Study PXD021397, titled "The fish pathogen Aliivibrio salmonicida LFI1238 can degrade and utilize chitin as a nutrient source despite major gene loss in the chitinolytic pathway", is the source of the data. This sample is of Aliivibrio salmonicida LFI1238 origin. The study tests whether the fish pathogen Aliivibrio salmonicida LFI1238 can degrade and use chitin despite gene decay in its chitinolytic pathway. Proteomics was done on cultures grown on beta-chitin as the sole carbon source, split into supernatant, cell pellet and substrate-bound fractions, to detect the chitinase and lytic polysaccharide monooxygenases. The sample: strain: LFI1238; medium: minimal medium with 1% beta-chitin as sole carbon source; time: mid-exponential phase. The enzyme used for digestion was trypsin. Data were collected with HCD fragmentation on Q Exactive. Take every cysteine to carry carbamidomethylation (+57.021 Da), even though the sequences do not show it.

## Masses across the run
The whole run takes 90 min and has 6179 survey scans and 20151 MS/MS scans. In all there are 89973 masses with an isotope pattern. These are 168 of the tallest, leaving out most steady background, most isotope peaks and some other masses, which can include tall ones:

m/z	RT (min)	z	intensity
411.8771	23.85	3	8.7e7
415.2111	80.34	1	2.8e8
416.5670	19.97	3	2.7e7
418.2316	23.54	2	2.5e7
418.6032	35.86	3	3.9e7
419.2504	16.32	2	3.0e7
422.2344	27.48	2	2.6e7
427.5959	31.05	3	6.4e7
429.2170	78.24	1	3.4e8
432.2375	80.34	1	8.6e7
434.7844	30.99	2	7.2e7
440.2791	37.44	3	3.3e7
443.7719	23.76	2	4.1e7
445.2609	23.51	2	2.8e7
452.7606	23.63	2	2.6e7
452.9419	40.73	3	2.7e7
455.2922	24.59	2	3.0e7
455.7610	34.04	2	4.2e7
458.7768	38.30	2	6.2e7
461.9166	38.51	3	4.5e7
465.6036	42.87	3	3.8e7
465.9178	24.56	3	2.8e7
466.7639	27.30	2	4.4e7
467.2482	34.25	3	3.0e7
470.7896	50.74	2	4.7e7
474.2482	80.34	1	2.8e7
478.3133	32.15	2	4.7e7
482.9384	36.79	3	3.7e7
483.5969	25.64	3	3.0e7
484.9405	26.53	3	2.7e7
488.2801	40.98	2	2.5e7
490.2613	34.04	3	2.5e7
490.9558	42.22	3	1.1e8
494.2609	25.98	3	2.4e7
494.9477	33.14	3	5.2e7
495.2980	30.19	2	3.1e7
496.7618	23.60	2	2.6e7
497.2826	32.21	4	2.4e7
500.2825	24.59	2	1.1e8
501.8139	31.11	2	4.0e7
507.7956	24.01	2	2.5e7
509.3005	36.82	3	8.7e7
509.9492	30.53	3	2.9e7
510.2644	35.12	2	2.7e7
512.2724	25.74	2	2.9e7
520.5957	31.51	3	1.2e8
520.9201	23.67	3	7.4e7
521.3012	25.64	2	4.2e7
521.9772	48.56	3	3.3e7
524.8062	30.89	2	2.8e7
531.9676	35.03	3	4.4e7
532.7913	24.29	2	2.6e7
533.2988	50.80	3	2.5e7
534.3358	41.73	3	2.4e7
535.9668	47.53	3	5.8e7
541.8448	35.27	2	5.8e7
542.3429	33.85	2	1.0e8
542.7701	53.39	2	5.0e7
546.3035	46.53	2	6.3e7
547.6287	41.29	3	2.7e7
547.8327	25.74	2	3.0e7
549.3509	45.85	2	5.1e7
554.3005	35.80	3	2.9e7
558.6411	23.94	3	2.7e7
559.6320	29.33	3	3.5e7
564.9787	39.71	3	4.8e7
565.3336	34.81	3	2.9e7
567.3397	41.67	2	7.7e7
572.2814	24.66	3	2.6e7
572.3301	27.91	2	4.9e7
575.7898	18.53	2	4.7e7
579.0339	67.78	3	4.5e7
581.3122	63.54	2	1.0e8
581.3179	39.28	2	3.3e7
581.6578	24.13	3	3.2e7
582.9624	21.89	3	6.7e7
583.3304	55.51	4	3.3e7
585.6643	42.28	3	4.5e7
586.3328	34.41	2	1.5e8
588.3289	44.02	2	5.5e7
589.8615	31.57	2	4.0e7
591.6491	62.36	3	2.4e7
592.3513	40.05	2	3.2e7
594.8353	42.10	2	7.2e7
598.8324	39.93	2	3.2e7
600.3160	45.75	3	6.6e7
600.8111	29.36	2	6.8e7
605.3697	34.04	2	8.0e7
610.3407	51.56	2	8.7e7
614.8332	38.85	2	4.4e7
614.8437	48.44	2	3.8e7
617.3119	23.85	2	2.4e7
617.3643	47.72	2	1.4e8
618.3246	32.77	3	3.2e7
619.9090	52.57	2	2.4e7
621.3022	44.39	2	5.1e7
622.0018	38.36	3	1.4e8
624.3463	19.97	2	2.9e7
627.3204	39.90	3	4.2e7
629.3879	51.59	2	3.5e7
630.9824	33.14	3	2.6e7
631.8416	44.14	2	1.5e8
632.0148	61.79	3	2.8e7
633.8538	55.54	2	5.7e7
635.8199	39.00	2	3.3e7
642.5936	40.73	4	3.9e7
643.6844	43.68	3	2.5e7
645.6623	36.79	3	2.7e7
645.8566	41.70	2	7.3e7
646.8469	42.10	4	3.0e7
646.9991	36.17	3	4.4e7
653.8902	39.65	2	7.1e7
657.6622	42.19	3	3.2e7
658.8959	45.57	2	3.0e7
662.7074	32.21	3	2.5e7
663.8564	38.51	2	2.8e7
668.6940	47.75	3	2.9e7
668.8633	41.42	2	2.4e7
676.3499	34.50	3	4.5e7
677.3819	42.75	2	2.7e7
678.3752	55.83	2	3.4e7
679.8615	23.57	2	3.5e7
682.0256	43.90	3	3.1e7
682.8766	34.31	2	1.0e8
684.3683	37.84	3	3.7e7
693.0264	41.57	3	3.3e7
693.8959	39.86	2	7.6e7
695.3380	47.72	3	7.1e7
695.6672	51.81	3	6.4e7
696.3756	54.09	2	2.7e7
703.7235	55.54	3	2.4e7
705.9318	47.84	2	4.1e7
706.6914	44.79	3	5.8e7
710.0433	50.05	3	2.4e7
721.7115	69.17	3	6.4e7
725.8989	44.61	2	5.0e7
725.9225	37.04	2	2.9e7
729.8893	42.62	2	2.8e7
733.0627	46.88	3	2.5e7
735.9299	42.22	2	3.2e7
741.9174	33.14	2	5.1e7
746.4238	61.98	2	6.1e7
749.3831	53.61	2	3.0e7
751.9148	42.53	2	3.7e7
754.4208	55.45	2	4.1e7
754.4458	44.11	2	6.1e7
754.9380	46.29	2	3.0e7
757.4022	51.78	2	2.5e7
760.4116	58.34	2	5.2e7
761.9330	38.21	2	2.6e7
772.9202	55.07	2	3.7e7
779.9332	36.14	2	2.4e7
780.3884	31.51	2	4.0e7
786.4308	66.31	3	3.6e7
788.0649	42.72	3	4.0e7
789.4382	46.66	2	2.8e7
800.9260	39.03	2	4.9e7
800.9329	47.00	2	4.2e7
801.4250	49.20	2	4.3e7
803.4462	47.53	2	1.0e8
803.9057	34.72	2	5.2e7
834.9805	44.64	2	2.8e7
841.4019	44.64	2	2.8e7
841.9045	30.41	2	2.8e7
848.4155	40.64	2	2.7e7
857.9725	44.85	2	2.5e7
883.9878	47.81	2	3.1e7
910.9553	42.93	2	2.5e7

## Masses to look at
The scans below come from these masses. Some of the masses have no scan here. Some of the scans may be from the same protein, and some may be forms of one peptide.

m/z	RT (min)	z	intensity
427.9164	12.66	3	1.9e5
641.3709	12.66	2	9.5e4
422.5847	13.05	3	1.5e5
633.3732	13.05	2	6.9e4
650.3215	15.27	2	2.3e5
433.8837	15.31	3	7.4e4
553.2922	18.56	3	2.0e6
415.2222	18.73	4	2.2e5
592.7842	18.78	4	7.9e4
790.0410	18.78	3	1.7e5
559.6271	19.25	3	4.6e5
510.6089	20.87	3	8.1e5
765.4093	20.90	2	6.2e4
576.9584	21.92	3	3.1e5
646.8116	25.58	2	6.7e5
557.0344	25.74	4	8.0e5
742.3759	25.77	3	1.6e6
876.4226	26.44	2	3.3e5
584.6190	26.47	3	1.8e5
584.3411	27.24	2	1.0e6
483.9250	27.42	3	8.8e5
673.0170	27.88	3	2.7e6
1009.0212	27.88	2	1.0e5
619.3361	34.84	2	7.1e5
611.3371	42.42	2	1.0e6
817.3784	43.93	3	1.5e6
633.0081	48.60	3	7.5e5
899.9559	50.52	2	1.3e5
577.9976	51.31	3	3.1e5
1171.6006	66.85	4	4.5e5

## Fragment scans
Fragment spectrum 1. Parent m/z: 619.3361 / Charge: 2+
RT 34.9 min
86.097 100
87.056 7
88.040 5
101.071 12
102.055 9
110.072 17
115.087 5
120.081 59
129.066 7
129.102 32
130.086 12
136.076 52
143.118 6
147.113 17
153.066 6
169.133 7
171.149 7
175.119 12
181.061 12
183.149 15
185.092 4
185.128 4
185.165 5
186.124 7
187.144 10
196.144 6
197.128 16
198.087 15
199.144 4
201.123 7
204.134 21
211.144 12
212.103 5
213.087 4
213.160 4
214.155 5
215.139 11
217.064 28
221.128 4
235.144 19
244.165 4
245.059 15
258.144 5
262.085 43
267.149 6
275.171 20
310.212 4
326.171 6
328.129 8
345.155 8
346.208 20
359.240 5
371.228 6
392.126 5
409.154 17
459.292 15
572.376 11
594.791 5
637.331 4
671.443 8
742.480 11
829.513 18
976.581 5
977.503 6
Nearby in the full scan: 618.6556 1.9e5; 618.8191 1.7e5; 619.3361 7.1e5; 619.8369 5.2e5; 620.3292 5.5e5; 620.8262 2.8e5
Best match: M(+15.99)NFSAVILAAGK
Assignment confidence: confident, 99%
Source protein: Bifunctional protein GlmU (glmU, B6EHG2)
Interpreted peaks:
mz,ion
86.10,imm L/I
87.06,imm N
101.07,int AG-CO
120.08,imm F
129.07,int AG
129.10,y1-H2O
130.09,y1-NH3
147.11,y1
185.13,int LA
185.17,int VI-CO
186.12,y2-H2O
198.09,b2-CH4SO
204.13,y2
213.16,int VI
245.06,b2-NH3
258.14,y3-NH3
262.09,b2
275.17,y3
345.16,b3-CH4SO
346.21,y4
371.23,int SAVI
392.13,b3-NH3
409.15,b3
459.29,y5
572.38,y6
671.44,y7
742.48,y8
829.51,y9
976.58,y10

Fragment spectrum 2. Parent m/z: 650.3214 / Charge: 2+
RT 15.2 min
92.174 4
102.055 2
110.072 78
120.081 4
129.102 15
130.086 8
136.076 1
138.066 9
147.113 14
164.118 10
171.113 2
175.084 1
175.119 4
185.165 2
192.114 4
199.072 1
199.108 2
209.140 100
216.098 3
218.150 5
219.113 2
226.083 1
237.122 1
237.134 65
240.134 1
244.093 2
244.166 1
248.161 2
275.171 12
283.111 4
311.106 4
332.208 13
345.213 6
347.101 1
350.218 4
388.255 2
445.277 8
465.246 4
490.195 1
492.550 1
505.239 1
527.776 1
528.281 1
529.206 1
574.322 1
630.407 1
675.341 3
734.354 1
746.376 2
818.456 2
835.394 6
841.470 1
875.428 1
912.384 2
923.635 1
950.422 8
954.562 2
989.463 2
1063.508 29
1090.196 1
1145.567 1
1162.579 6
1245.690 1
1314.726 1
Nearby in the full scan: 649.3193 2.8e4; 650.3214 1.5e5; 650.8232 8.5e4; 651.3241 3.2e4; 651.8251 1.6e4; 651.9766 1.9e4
Best match: HVIDTCEGLGAK
Assignment confidence: confident, 99%
Source protein: Bifunctional protein GlmU (glmU, B6EHG2)
Interpreted peaks:
mz,ion
102.06,imm E
110.07,imm H
129.10,y1-H2O
130.09,y1-NH3
147.11,y1
171.11,int GL
209.14,a2
218.15,y2
237.13,b2
275.17,y3
332.21,b3-H2O
347.10,int CEG
350.22,b3
388.26,y4
445.28,y5
465.25,b4
490.20,int IDTC
574.32,y6
734.35,y7
835.39,y8
912.38,b8
950.42,y9
1063.51,y10
1162.58,y11
Further peaks fit a co-eluting peptide: M(+15.99)YNEAGITNDR [z=2] - y1 175.12, b2 311.11, y4 505.24, y6 675.34, y7 746.38, y9 989.46

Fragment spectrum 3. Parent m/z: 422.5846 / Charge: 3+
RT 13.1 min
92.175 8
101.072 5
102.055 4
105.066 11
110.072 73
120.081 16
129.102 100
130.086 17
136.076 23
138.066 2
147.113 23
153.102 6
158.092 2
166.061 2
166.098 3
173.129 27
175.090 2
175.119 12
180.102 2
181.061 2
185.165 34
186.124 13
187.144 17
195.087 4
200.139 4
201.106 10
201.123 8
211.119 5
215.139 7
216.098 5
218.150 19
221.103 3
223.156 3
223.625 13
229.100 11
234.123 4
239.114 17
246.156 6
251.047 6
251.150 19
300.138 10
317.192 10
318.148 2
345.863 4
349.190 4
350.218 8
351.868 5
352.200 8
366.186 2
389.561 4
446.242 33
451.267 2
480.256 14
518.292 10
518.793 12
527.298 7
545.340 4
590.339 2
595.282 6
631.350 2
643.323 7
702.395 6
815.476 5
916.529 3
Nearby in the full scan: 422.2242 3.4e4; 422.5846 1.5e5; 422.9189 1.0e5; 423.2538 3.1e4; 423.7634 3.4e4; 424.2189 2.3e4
Best match: VLHTLAGKPMAK
Assignment confidence: confident, 99%
Source protein: Bifunctional protein GlmU (glmU, B6EHG2)
Interpreted peaks:
mz,ion
110.07,imm H
129.10,y1-H2O
130.09,y1-NH3
147.11,y1
185.17,a2
200.14,y2-H2O
201.12,y2-NH3
218.15,y2
223.63,y4 2+
300.14,int PMA
349.19,y3
350.22,b3
351.87,y10 3+
352.20,int LHT
389.56,y11 3+
446.24,y4
451.27,b4
518.29,y10-H2O 2+
518.79,y10-H2O 2+ 13C
527.30,y10 2+
702.40,y7
815.48,y8
916.53,y9

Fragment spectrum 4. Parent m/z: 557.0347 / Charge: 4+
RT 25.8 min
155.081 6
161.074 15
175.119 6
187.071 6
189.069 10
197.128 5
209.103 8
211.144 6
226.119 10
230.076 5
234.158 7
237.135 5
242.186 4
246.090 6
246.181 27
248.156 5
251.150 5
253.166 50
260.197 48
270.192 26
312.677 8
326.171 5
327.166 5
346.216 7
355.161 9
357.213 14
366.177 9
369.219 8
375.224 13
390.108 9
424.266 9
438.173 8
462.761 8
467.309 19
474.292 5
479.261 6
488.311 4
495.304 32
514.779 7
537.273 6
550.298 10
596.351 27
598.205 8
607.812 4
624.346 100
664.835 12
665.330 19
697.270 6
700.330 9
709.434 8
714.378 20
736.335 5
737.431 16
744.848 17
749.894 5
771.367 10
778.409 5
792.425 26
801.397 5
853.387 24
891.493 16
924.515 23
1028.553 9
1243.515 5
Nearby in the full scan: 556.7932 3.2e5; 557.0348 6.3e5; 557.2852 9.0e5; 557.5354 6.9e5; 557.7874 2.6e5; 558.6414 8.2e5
Best match: LRPGAELCNDAHVGNFVEVK
Assignment confidence: confident, 99%
Source protein: Bifunctional protein GlmU (glmU, B6EHG2)
Interpreted peaks:
mz,ion
155.08,int PG
175.12,b3-H2O 2+
187.07,int DA
209.10,int AH
226.12,int PGA
230.08,int ND
237.14,int HV
246.18,y2
248.16,b5 2+
253.17,b2-NH3
270.19,b2
312.68,b6 2+
355.16,int PGAE
357.21,y3-H2O
369.22,b7 2+
375.22,y3
390.11,int CND
424.27,b4
438.17,int NDAH
467.31,a5
474.29,y4
495.30,b5
514.78,y9 2+
550.30,y10 2+
596.35,a6
607.81,y11 2+
624.35,b6
664.84,y12 2+
709.43,a7
736.34,y13-NH3 2+
737.43,b7
744.85,y13 2+
792.43,y7
801.40,y14 2+
891.49,y8
1028.55,y9

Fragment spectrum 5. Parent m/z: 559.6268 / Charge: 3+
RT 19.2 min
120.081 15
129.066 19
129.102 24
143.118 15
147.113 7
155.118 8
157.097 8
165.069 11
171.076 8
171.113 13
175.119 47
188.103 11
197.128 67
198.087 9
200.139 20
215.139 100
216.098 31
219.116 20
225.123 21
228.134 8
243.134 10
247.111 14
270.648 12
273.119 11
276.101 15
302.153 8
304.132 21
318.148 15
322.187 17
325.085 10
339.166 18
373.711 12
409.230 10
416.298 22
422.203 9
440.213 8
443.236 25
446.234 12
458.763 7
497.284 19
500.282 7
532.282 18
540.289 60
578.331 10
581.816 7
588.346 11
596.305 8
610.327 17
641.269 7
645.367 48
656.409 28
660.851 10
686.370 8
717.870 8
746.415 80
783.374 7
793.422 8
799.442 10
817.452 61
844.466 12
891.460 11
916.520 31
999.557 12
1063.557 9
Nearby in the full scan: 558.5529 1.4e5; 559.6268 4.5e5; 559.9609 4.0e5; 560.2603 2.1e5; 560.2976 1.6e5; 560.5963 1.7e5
Best match: EINTGVM(+15.99)VATGGDLKR
Assignment confidence: confident, 99%
Source protein: Bifunctional protein GlmU (glmU, B6EHG2)
Interpreted peaks:
mz,ion
129.10,int GV-CO
157.10,int GV
175.12,y1
188.10,int NT-CO
198.09,int NT-H2O
200.14,y3-NH3 2+
215.14,a2
216.10,int NT
219.12,int VM(+15.99)-CO
225.12,b2-H2O
228.13,int IN
243.13,b2
247.11,int VM(+15.99)
273.12,int NTG
304.13,int GVM(+15.99)
339.17,b3-H2O
373.71,y7 2+
409.23,y8 2+
416.30,y3
440.21,b4-H2O
458.76,y9 2+
500.28,y10-CH4SO 2+
532.28,y10 2+
578.33,y12-CH4SO 2+
581.82,y11 2+
588.35,y5
596.31,b6-H2O
610.33,y12 2+
645.37,y6
660.85,y13 2+
717.87,y14 2+
746.42,y7
799.44,y8-H2O
817.45,y8
916.52,y9
999.56,y10-CH4SO
1063.56,y10
Further peaks fit a co-eluting peptide: VAM(+15.99)VYGQMNEPPGNR [z=3] - b2 171.11, b3 318.15, y4 443.24, y5 540.29, y7 783.37

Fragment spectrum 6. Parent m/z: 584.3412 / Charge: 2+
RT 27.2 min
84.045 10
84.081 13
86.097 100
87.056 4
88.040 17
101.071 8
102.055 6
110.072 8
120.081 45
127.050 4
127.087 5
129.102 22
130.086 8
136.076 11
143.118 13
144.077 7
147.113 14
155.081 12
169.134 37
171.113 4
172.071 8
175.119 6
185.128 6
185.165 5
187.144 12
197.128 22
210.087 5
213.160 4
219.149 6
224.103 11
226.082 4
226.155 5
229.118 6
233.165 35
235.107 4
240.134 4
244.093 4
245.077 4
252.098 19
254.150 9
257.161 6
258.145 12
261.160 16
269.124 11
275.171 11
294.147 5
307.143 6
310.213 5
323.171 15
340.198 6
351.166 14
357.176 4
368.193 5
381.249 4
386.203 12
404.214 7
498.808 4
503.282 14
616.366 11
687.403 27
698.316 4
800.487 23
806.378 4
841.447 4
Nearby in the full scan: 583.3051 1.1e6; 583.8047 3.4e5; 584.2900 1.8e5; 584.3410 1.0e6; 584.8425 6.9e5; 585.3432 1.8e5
Best match: NGPVIAIVEQK
Assignment confidence: confident, 99%
Source protein: Bifunctional protein GlmU (glmU, B6EHG2)
Interpreted peaks:
mz,ion
84.05,imm E-H2O
84.08,imm K-NH3
86.10,imm L/I
87.06,a1
101.07,imm Q
102.06,imm E
127.09,int GP-CO
129.10,y1-H2O
130.09,y1-NH3
144.08,a2
147.11,y1
155.08,int GP
169.13,int PV-CO
172.07,b2
185.13,int IA
185.17,int VI-CO
197.13,int PV
213.16,int VI
229.12,int VE
252.10,b3-NH3
254.15,int GPV
257.16,y2-H2O
258.15,y2-NH3
269.12,b3
275.17,y2
310.21,int PVI
340.20,a4
351.17,b4-NH3
357.18,int VEQ
368.19,b4
381.25,int PVIA
386.20,y3-H2O
404.21,y3
498.81,y9 2+
503.28,y4
616.37,y5
687.40,y6
800.49,y7

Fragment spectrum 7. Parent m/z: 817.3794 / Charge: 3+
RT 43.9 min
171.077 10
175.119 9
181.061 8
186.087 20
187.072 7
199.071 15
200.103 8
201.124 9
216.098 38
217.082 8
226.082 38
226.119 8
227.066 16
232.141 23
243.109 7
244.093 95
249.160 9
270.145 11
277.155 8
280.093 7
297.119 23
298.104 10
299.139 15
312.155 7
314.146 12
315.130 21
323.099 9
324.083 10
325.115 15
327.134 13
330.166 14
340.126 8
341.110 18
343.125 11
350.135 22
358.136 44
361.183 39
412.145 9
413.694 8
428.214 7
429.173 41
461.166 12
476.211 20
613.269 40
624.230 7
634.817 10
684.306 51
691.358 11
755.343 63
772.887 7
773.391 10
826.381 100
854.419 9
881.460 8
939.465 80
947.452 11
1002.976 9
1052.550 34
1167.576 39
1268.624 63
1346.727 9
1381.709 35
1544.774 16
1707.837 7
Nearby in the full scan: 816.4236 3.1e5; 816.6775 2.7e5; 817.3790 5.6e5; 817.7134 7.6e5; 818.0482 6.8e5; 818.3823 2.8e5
Best match: NENAQGEYYLTDIIAAAHDEGR
Assignment confidence: confident, 99%
Source protein: Bifunctional protein GlmU (glmU, B6EHG2)
Interpreted peaks:
mz,ion
175.12,y1
186.09,int NA
187.07,int GE
199.07,int TD-H2O
200.10,int AQ
216.10,a2
217.08,int TD
226.08,b2-H2O
227.07,b2-NH3
232.14,y2
244.09,b2
249.16,int YL-CO
277.16,int YL
297.12,int ENA-H2O
299.14,int YY-CO
312.16,int LTD-H2O
314.15,int NAQ
315.13,int ENA
327.13,int YY
330.17,int LTD
340.13,b3-H2O
341.11,b3-NH3
350.14,int GEY
358.14,b3
361.18,y3
412.15,b4-NH3
413.69,y8 2+
429.17,b4
476.21,y4
613.27,y5
634.82,y12 2+
684.31,y6
691.36,y13 2+
755.34,y7
772.89,y14 2+
773.39,y14 2+ 13C
826.38,y8
854.42,y15 2+
939.47,y9
947.45,y17 2+
1002.98,y18-NH3 2+
1052.55,y10
1167.58,y11
1268.62,y12
1381.71,y13
1544.77,y14
1707.84,y15

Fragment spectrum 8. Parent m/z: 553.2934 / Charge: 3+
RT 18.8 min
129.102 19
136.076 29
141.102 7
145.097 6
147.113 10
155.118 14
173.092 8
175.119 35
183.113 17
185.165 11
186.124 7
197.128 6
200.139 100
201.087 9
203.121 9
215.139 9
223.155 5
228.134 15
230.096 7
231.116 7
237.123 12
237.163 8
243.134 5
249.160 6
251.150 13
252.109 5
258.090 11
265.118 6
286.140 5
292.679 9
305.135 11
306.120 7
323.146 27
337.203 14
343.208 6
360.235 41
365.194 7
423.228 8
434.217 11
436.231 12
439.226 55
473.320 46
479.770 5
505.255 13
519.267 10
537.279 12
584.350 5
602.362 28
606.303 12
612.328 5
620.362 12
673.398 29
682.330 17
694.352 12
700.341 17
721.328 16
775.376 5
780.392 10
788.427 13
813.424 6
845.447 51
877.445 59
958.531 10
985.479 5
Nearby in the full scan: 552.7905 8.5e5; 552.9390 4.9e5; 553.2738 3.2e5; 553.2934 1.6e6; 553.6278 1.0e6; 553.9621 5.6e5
Best match: ANHLTYLGDAEIGKR
Assignment confidence: confident, 99%
Source protein: Bifunctional protein GlmU (glmU, B6EHG2)
Interpreted peaks:
mz,ion
136.08,imm Y
173.09,int AE-CO
175.12,y1
186.12,int GK
197.13,int LT-H2O
201.09,int AE
215.14,int LT
223.16,int HL-CO
237.12,int TY-CO
237.16,y4 2+
243.13,int EI
251.15,int HL
252.11,int NH
265.12,int TY
286.14,int LGD
292.68,y5-H2O 2+
305.14,b3-H2O
306.12,b3-NH3
323.15,b3
337.20,y6 2+
343.21,y3-NH3
360.24,y3
423.23,y8 2+
436.23,b4
473.32,y4
479.77,y9 2+
519.27,b5-H2O
537.28,b5
584.35,y5-H2O
602.36,y5
673.40,y6
682.33,b6-H2O
700.34,b6
788.43,y7
813.42,b7
845.45,y8
958.53,y9
985.48,b9
Further peaks fit a co-eluting peptide: INHTVELEDTACVR [z=3] - b2 228.13, b3 365.19, y3 434.22, y4 505.26, y5 606.30, b6 694.35, y6 721.33

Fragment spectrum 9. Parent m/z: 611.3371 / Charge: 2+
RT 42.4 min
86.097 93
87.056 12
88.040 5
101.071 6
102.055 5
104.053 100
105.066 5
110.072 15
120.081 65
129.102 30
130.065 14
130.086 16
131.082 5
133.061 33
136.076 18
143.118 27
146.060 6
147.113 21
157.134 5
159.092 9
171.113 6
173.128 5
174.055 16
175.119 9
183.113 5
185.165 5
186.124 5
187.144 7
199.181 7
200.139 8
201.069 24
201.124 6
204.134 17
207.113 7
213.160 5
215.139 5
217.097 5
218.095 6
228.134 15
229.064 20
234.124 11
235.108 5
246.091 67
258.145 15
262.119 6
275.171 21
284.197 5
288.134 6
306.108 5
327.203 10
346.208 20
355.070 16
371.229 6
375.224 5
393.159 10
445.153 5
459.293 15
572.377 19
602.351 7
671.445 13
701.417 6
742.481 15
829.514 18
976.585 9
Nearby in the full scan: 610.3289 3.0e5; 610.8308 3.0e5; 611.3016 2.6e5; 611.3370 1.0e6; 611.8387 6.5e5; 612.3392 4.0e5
Compared with scan 1, this peptide measures about 16.00 Da lighter. Shared peaks include scan 1's y3, y4, y5, y6, y7, y8, y9 and y10. Shifted by that mass: scan 1's b2 to 246.09, b3 to 393.16.
Best match: MNFSAVILAAGK
Assignment confidence: confident, 99%
Source protein: Bifunctional protein GlmU (glmU, B6EHG2)
Interpreted peaks:
mz,ion
86.10,imm L/I
87.06,imm N
104.05,imm M
120.08,imm F
129.10,y1-H2O
130.09,y1-NH3
143.12,int AV-CO
147.11,y1
171.11,int AV
185.17,int VI-CO
186.12,y2-H2O
204.13,y2
207.11,int FS-CO
213.16,int VI
217.10,int FS-H2O
218.10,a2
229.06,b2-NH3
234.12,int NF-CO
235.11,int FS
246.09,b2
258.15,y3-NH3
262.12,int NF
275.17,y3
284.20,int AVI
346.21,y4
371.23,int SAVI
393.16,b3
459.29,y5
572.38,y6
671.45,y7
742.48,y8
829.51,y9
976.59,y10

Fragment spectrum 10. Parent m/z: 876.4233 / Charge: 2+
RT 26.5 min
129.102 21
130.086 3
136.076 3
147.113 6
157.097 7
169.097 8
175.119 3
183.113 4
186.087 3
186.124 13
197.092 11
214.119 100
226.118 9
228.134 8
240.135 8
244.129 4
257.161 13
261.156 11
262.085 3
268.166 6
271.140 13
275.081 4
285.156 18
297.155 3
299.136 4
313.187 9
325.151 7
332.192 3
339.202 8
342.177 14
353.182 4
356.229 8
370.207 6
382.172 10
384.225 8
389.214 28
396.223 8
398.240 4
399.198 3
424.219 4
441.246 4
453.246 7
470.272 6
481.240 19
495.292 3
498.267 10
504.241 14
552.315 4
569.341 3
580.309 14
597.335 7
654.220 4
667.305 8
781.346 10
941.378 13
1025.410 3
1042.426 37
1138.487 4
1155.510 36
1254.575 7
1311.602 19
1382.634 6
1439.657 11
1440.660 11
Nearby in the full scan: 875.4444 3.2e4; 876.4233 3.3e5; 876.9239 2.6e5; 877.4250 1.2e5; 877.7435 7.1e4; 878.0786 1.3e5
Best match: VNVGAGVITCNYDGANK
Assignment confidence: confident, 98%
Source protein: Bifunctional protein GlmU (glmU, B6EHG2)
Interpreted peaks:
mz,ion
129.10,y1-H2O
130.09,y1-NH3
136.08,imm Y
147.11,y1
157.10,int VG
186.09,int AN
186.12,a2
197.09,b2-NH3
214.12,b2
228.13,int VGA
244.13,y2-NH3
261.16,y2
262.09,int TC
271.14,int NVG
275.08,int CN
285.16,int VGAG
313.19,b3
332.19,y3
342.18,int NVGA
353.18,b4-NH3
370.21,b4
389.21,y4
424.22,b5-NH3
441.25,b5
470.27,a6
481.24,b6-NH3
498.27,b6
504.24,y5
569.34,a7
580.31,b7-NH3
597.34,b7
667.31,y6
781.35,y7
941.38,y8
1042.43,y9
1138.49,y10-NH3
1155.51,y10
1254.58,y11
1311.60,y12
1382.63,y13
1439.66,y14
1440.66,y14 13C

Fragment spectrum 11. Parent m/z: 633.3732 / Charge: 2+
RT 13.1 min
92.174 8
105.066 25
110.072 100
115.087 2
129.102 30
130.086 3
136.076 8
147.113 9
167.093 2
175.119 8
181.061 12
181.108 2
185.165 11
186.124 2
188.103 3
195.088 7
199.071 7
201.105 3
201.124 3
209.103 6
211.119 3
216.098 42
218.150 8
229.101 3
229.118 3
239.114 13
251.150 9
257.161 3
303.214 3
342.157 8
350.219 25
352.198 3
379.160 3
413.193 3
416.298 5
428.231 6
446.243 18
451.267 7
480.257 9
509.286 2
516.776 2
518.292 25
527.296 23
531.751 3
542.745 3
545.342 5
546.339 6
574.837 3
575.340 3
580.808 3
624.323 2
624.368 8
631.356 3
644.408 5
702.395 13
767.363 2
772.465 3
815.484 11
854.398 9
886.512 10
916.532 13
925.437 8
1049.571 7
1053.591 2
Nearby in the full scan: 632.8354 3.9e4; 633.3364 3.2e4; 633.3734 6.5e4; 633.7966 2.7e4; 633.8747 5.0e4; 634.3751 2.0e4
Same neutral mass as scan 3, at another charge and at about the same time. Recurring here: that scan's b4, y1, y2, y4, y7, y8, y9 and y10 2+.
Best match: VLHTLAGKPMAK
Assignment confidence: confident, 99%
Source protein: Bifunctional protein GlmU (glmU, B6EHG2)
Interpreted peaks:
mz,ion
110.07,imm H
129.10,y1-H2O
130.09,y1-NH3
147.11,y1
185.17,a2
186.12,int GK
201.11,int PM-CO
201.12,y2-NH3
211.12,int HT-CO
218.15,y2
229.10,int PM
239.11,int HT
251.15,int LH
257.16,int AGK
350.22,b3
352.20,int LHT
428.23,y4-H2O
446.24,y4
451.27,b4
518.29,y10-H2O 2+
527.30,y10 2+
546.34,b5-H2O
574.84,y11-H2O 2+
575.34,y11-H2O 2+ 13C
624.37,precursor-H2O 2+
631.36,y6
702.40,y7
815.48,y8
916.53,y9
1053.59,y10
Further peaks fit a co-eluting peptide: SQYNQVEIRK [z=2] - b2 216.10, y2 303.21, b3 379.16, y3 416.30, y4 545.34, y5 644.41, y6 772.47, y7 886.51, y8 1049.57

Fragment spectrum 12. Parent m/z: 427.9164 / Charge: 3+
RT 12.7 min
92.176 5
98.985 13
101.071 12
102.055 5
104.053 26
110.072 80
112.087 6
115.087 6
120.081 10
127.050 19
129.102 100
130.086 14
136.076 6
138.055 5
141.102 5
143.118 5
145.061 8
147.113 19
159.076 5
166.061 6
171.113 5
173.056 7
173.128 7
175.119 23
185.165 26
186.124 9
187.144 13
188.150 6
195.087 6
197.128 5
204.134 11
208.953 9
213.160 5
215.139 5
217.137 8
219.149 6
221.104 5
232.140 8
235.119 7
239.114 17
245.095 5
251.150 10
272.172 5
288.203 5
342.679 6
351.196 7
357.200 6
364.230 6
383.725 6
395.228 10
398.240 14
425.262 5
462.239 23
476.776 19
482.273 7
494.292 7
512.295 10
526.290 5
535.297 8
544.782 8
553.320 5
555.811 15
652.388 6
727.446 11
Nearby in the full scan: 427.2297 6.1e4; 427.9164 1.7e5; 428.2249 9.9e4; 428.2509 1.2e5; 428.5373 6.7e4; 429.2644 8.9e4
Relative to scan 3, this peptide measures about 16.00 Da heavier. The peaks in common include scan 3's y1. Moved by the same mass, divided by the ion's charge: that scan's y4 to 462.24, y10 2+ to 535.30, y10 3+ to 357.20.
Best match: VLHTLAGKPM(+15.99)AK
Assignment confidence: probable, 90%
Source protein: Bifunctional protein GlmU (glmU, B6EHG2)
Interpreted peaks:
mz,ion
104.05,imm M
110.07,imm H
129.10,y1-H2O
130.09,y1-NH3
147.11,y1
185.17,a2
213.16,b2
357.20,y10 3+
398.24,y4-CH4SO
462.24,y4
526.29,y10-H2O 2+
535.30,y10 2+

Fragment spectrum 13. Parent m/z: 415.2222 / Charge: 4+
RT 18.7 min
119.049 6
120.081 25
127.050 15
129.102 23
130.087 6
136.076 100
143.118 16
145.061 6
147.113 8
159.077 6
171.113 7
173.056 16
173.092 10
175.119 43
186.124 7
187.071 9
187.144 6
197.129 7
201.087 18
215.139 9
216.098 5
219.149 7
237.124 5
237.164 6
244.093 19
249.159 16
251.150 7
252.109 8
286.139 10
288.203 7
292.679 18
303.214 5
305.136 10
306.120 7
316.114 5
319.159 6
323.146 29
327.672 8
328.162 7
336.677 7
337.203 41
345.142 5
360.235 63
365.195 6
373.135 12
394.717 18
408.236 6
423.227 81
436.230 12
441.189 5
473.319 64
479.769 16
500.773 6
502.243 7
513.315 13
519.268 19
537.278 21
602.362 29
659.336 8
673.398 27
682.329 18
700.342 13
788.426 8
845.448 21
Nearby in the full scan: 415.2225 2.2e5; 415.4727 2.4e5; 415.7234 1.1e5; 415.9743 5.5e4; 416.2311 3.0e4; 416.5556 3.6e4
The same neutral mass as scan 8, in a different charge state and at about the same time. The peaks in common include that scan's y4 2+, y5, y6, y6 2+, y7, y8, y8 2+ and y9 2+.
Best match: ANHLTYLGDAEIGKR
Assignment confidence: confident, 99%
Source protein: Bifunctional protein GlmU (glmU, B6EHG2)
Interpreted peaks:
mz,ion
136.08,imm Y
143.12,int LG-CO
145.06,int GD-CO
159.08,int DA-CO
171.11,int LG
173.06,int GD
173.09,int AE-CO
175.12,y1
186.12,int GK
187.07,int DA
187.14,int LT-CO
197.13,int LT-H2O
201.09,int AE
215.14,int LT
237.16,y4 2+
244.09,int GDA
251.15,int HL
252.11,int NH
286.14,int LGD
292.68,y5-H2O 2+
303.21,y2
305.14,b3-H2O
306.12,b3-NH3
316.11,int DAE
323.15,b3
337.20,y6 2+
360.24,y3
365.20,int NHL
373.14,int GDAE
394.72,y7 2+
408.24,a4
423.23,y8 2+
436.23,b4
473.32,y4
479.77,y9 2+
519.27,b5-H2O
537.28,b5
602.36,y5
673.40,y6
682.33,b6-H2O
700.34,b6
788.43,y7
845.45,y8

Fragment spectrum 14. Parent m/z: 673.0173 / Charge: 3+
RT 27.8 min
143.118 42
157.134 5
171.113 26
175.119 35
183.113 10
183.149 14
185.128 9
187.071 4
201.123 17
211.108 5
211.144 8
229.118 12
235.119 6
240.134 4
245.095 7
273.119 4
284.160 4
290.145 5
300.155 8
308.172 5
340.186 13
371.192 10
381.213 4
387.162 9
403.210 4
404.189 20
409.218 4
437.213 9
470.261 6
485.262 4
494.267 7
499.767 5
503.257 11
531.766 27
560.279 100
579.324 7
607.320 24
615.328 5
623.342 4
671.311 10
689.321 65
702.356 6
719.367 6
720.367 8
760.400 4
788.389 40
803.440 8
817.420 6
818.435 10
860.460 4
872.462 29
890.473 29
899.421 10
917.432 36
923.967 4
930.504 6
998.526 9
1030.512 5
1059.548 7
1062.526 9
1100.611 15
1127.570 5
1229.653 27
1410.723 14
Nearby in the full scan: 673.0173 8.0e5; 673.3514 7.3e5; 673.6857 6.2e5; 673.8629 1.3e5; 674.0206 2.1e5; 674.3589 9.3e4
Best match: AVEAVHPVSPIEVEGVNDR
Assignment confidence: confident, 99%
Source protein: Bifunctional protein GlmU (glmU, B6EHG2)
Interpreted peaks:
mz,ion
143.12,a2
171.11,b2
175.12,y1
183.15,int PI-CO
187.07,int EG
201.12,int VE-CO
211.11,int VE-H2O
211.14,int PI
229.12,int VE
235.12,int HP
273.12,y2-NH3
284.16,int PVS
290.15,y2
300.16,b3
308.17,int AVH
340.19,int PIE
371.19,b4
381.21,int PVSP
387.16,y3-NH3
404.19,y3
437.21,int EAVH
470.26,b5
485.26,b10-H2O 2+
494.27,b10 2+
503.26,y4
560.28,y5
579.32,a6
607.32,b6
615.33,b12 2+
623.34,int PVSPIE
671.31,y6-H2O
689.32,y6
788.39,y7
803.44,b8
872.46,b9-H2O
890.47,b9
899.42,y8-H2O
917.43,y8
923.97,y17 2+
1030.51,y9
1100.61,b11
1127.57,y10
1229.65,b12
1410.72,y13

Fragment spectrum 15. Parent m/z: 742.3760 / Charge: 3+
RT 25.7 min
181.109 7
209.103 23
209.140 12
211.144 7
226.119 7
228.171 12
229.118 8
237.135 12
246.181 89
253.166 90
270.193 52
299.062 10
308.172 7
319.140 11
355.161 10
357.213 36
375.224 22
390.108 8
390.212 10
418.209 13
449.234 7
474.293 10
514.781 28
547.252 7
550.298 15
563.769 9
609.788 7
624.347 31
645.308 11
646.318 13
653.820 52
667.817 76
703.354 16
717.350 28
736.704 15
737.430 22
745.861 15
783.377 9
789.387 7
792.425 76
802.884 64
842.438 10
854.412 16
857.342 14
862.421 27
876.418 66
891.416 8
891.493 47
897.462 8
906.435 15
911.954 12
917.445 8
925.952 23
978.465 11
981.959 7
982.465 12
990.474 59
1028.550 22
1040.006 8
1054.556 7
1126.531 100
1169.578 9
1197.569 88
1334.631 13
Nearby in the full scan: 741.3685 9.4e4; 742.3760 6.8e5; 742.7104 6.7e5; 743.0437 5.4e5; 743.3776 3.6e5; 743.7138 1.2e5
Same neutral mass as scan 4, in a different charge state and at about the same time. Shared peaks include that scan's y2, y3, y4, y7, y8, y9, y9 2+ and y10 2+.
Best match: LRPGAELCNDAHVGNFVEVK
Assignment confidence: confident, 99%
Source protein: Bifunctional protein GlmU (glmU, B6EHG2)
Interpreted peaks:
mz,ion
181.11,int AH-CO
209.10,int AH
209.14,int HV-CO
226.12,int PGA
228.17,y2-H2O
229.12,int VE
237.14,int HV
246.18,y2
253.17,b2-NH3
270.19,b2
308.17,int AHV
319.14,int GNF
355.16,int PGAE
357.21,y3-H2O
375.22,y3
390.11,int CND
418.21,int VGNF
449.23,b8 2+
474.29,y4
514.78,y9 2+
550.30,y10 2+
563.77,b10 2+
624.35,b6
667.82,b12 2+
717.35,b13 2+
736.70,precursor-NH3 3+
737.43,b7
745.86,b14 2+
792.43,y7
802.88,b15 2+
876.42,b16 2+
891.49,y8
897.46,b8
917.45,b17-NH3 2+
925.95,b17 2+
978.47,y18 2+
981.96,b18-NH3 2+
982.47,b18-NH3 2+ 13C
990.47,b18 2+
1028.55,y9
1040.01,b19 2+
1126.53,b10
1169.58,a11
1197.57,b11
1334.63,b12

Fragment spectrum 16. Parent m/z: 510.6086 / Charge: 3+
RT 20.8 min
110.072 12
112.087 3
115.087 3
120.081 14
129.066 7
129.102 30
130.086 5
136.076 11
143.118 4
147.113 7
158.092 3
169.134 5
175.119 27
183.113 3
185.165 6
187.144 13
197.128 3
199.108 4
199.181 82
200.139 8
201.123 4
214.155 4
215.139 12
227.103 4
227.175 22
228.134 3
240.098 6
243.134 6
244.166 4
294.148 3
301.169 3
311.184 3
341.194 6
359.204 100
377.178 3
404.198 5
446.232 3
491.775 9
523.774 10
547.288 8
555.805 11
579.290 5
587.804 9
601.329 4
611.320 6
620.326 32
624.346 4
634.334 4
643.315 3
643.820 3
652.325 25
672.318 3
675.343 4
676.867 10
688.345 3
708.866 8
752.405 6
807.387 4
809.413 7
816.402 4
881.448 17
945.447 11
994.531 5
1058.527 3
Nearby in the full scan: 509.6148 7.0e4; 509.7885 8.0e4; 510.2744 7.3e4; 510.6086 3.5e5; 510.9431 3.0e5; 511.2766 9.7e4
Best match: LLEQGVM(+15.99)LRDPSR
Assignment confidence: confident, 99%
Source protein: Bifunctional protein GlmU (glmU, B6EHG2)
Interpreted peaks:
mz,ion
112.09,imm R-NH3
158.09,y1-NH3
175.12,y1
199.18,a2
215.14,int LE-CO
227.18,b2
243.13,int LE
341.19,y3-H2O
359.20,y3
491.78,y9-CH4SO 2+
523.77,y9 2+
555.81,y10-CH4SO 2+
579.29,y10-NH3 2+
587.80,y10 2+
620.33,y11-CH4SO 2+
643.32,y11-H2O 2+
643.82,y11-H2O 2+ 13C
652.33,y11 2+
676.87,y12-CH4SO 2+
708.87,y12 2+

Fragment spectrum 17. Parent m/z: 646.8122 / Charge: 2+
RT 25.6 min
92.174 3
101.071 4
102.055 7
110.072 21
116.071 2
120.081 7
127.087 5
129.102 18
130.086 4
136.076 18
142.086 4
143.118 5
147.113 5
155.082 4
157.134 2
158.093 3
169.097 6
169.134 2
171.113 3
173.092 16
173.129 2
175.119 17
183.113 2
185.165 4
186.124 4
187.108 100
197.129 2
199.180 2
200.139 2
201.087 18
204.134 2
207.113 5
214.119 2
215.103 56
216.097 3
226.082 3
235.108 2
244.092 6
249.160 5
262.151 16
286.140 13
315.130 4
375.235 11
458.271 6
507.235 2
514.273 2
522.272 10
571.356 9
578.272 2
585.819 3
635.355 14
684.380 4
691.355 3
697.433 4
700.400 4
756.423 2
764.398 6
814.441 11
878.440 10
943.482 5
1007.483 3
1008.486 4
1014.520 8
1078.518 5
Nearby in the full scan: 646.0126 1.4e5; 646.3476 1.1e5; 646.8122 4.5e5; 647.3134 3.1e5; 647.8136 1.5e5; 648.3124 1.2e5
Best match: DVAENELM(+15.99)ISR
Assignment confidence: confident, 99%
Source protein: Bifunctional protein GlmU (glmU, B6EHG2)
Interpreted peaks:
mz,ion
102.06,imm E
143.12,int VA-CO
158.09,y1-NH3
171.11,int VA
173.09,int AE-CO
175.12,y1
187.11,a2
201.09,int AE
215.10,b2
216.10,int EN-CO
226.08,int EN-H2O
244.09,int EN
262.15,y2
286.14,b3
315.13,int AEN
375.24,y3
458.27,y4-CH4SO
522.27,y4
571.36,y5-CH4SO
635.36,y5
700.40,y6-CH4SO
764.40,y6
814.44,y7-CH4SO
878.44,y7
943.48,y8-CH4SO
1007.48,y8
1008.49,y8 13C
1014.52,y9-CH4SO
1078.52,y9

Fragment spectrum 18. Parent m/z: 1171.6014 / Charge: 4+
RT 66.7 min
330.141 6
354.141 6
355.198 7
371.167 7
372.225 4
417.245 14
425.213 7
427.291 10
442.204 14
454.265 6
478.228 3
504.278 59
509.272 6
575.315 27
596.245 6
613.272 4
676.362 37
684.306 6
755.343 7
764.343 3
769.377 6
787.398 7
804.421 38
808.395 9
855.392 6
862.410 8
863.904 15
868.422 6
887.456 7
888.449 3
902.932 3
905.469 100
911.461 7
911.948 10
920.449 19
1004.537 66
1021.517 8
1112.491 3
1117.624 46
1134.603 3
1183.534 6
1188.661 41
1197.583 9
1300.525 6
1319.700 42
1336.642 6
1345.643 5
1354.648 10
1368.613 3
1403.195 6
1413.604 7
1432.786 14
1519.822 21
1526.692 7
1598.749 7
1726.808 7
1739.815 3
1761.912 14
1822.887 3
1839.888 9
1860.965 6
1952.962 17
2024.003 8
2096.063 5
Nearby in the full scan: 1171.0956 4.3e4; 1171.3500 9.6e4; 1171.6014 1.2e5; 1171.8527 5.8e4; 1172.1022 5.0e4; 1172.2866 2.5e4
Best match: no confident match

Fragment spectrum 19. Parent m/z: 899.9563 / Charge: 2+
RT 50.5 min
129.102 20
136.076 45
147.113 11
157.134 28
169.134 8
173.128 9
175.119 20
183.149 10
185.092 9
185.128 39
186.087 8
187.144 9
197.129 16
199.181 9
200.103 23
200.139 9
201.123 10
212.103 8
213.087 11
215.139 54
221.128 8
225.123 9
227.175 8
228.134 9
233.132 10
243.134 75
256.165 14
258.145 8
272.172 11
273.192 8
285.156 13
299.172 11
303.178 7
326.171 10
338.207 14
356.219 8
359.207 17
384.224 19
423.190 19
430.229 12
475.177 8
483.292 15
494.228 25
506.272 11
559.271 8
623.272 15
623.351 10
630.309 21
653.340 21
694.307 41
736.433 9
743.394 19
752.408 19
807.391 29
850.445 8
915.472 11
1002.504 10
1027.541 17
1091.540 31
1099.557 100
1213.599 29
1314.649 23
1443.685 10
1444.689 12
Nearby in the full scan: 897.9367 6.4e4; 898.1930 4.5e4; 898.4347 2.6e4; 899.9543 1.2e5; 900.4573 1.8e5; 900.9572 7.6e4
Best match: ELLETNPSYVFFSPR
Assignment confidence: confident, 99%
Source protein: Membrane-bound lytic murein transglycosylase A (mltA, B6EGF6)
Interpreted peaks:
mz,ion
136.08,imm Y
175.12,y1
185.09,int PS
199.18,int LL-CO
212.10,int NP
215.14,a2
225.12,b2-H2O
227.18,int LL
243.13,b2
272.17,y2
338.21,b3-H2O
356.22,b3
359.21,y3
506.27,y4
653.34,y5
752.41,y6
915.47,y7
1002.50,y8
1099.56,y9
1213.60,y10
1314.65,y11
1443.69,y12
1444.69,y12 13C

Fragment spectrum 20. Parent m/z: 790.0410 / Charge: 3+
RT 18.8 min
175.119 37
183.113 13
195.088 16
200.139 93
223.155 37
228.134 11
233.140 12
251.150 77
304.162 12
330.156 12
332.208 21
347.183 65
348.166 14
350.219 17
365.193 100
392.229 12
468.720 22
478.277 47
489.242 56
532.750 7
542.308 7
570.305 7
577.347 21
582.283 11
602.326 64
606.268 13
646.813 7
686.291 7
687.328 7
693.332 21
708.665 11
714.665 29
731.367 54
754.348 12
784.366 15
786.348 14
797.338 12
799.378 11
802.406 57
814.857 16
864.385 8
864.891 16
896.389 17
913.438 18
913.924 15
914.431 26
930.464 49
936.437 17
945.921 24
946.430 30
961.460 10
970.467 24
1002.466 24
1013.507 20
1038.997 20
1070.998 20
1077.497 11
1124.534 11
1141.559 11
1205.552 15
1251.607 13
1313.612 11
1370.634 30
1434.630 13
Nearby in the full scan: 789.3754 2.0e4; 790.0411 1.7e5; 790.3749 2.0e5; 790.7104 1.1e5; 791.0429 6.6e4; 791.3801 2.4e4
Best match: NIHLVYGHGGDQM(+15.99)QAELGQER
Assignment confidence: confident, 99%
Source protein: Bifunctional protein GlmU (glmU, B6EHG2)
Interpreted peaks:
mz,ion
175.12,y1
195.09,int GH
200.14,a2
223.16,int IH-CO
228.13,b2
251.15,int IH
304.16,y2
347.18,b3-H2O
348.17,b3-NH3
350.22,int HLV
365.19,b3
478.28,b4
489.24,y4
577.35,b5
582.28,b11 2+
602.33,y5
731.37,y6
754.35,y14-CH4SO 2+
784.37,precursor-NH3 3+
786.35,y14 2+
802.41,y7
814.86,y15 2+
864.39,y16-CH4SO 2+
864.89,y16-CH4SO 2+ 13C
896.39,y16 2+
913.44,y8-NH3
913.92,y17-CH4SO 2+
914.43,y17-CH4SO 2+ 13C
930.46,y8
945.92,y17 2+
946.43,y17 2+ 13C
970.47,y18-CH4SO 2+
1002.47,y18 2+
1013.51,y9-CH4SO
1039.00,y19-CH4SO 2+
1071.00,y19 2+
1077.50,y9
1141.56,y10-CH4SO
1205.55,y10
1313.61,y12-CH4SO
1370.63,y13-CH4SO
1434.63,y13

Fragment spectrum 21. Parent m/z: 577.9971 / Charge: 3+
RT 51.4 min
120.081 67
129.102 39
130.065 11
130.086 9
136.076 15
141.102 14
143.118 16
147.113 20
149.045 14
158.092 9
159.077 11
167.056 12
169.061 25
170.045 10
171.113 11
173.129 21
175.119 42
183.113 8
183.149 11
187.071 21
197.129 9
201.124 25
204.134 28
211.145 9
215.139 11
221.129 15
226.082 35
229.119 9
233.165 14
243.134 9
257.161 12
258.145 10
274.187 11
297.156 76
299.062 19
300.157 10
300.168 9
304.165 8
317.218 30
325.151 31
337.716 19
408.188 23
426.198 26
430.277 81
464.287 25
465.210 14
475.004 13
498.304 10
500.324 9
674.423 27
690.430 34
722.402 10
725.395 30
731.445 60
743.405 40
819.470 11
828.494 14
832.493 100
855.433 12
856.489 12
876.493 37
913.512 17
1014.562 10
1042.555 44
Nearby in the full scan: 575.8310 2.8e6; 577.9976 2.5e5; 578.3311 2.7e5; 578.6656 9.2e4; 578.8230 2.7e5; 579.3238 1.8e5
Best match: LRLDTGSLGELFGVVR
Assignment confidence: confident, 99%
Source protein: Biopolymer transport protein TolR (tolR3, B6ESG9)
Interpreted peaks:
mz,ion
120.08,imm F
158.09,y1-NH3
175.12,y1
257.16,y2-NH3
258.15,int GSL
274.19,y2
300.16,int LGE
304.17,int FGV
430.28,y4
498.30,b4
690.43,y6
725.40,b7-H2O
743.41,b7
819.47,y7
828.49,a8
856.49,b8
876.49,y8
913.51,b9
1014.56,a10
1042.56,b10

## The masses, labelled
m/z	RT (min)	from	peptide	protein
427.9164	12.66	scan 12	VLHTLAGKPM(+15.99)AK	glmU
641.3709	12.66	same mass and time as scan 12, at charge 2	VLHTLAGKPM(+15.99)AK	glmU
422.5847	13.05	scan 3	VLHTLAGKPMAK	glmU
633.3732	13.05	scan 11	VLHTLAGKPMAK	glmU
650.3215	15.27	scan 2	HVIDTCEGLGAK	glmU
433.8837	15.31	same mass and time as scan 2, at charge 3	HVIDTCEGLGAK	glmU
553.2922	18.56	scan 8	ANHLTYLGDAEIGKR	glmU
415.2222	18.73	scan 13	ANHLTYLGDAEIGKR	glmU
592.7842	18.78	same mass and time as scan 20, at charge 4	NIHLVYGHGGDQM(+15.99)QAELGQER	glmU
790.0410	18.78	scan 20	NIHLVYGHGGDQM(+15.99)QAELGQER	glmU
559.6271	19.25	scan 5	EINTGVM(+15.99)VATGGDLKR	glmU
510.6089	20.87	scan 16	LLEQGVM(+15.99)LRDPSR	glmU
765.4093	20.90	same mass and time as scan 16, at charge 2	LLEQGVM(+15.99)LRDPSR	glmU
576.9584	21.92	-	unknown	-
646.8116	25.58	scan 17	DVAENELM(+15.99)ISR	glmU
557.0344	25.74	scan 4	LRPGAELCNDAHVGNFVEVK	glmU
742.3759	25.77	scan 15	LRPGAELCNDAHVGNFVEVK	glmU
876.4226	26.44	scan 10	VNVGAGVITCNYDGANK	glmU
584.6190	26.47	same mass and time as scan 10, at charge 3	VNVGAGVITCNYDGANK	glmU
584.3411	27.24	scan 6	NGPVIAIVEQK	glmU
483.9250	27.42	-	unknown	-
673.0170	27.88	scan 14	AVEAVHPVSPIEVEGVNDR	glmU
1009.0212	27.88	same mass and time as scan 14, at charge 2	AVEAVHPVSPIEVEGVNDR	glmU
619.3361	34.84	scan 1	M(+15.99)NFSAVILAAGK	glmU
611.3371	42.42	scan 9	MNFSAVILAAGK	glmU
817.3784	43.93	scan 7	NENAQGEYYLTDIIAAAHDEGR	glmU
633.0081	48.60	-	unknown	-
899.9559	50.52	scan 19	ELLETNPSYVFFSPR	mltA
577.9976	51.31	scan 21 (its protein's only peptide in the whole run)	LRLDTGSLGELFGVVR	tolR3 (rests on one peptide)
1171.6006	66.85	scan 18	unknown	-

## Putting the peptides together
- Scans 1, 2, 3, 4, 5, 6, 7, 8, 9, 10, 11, 12, 13, 14, 15, 16, 17 and 20: 13 peptides of Bifunctional protein GlmU (glmU, B6EHG2). These scans cover residues 1-12, 23-67, 143-153, 164-179, 186-226, 244-256, 329-348, 358-389 and 427-437 of its 452 residues.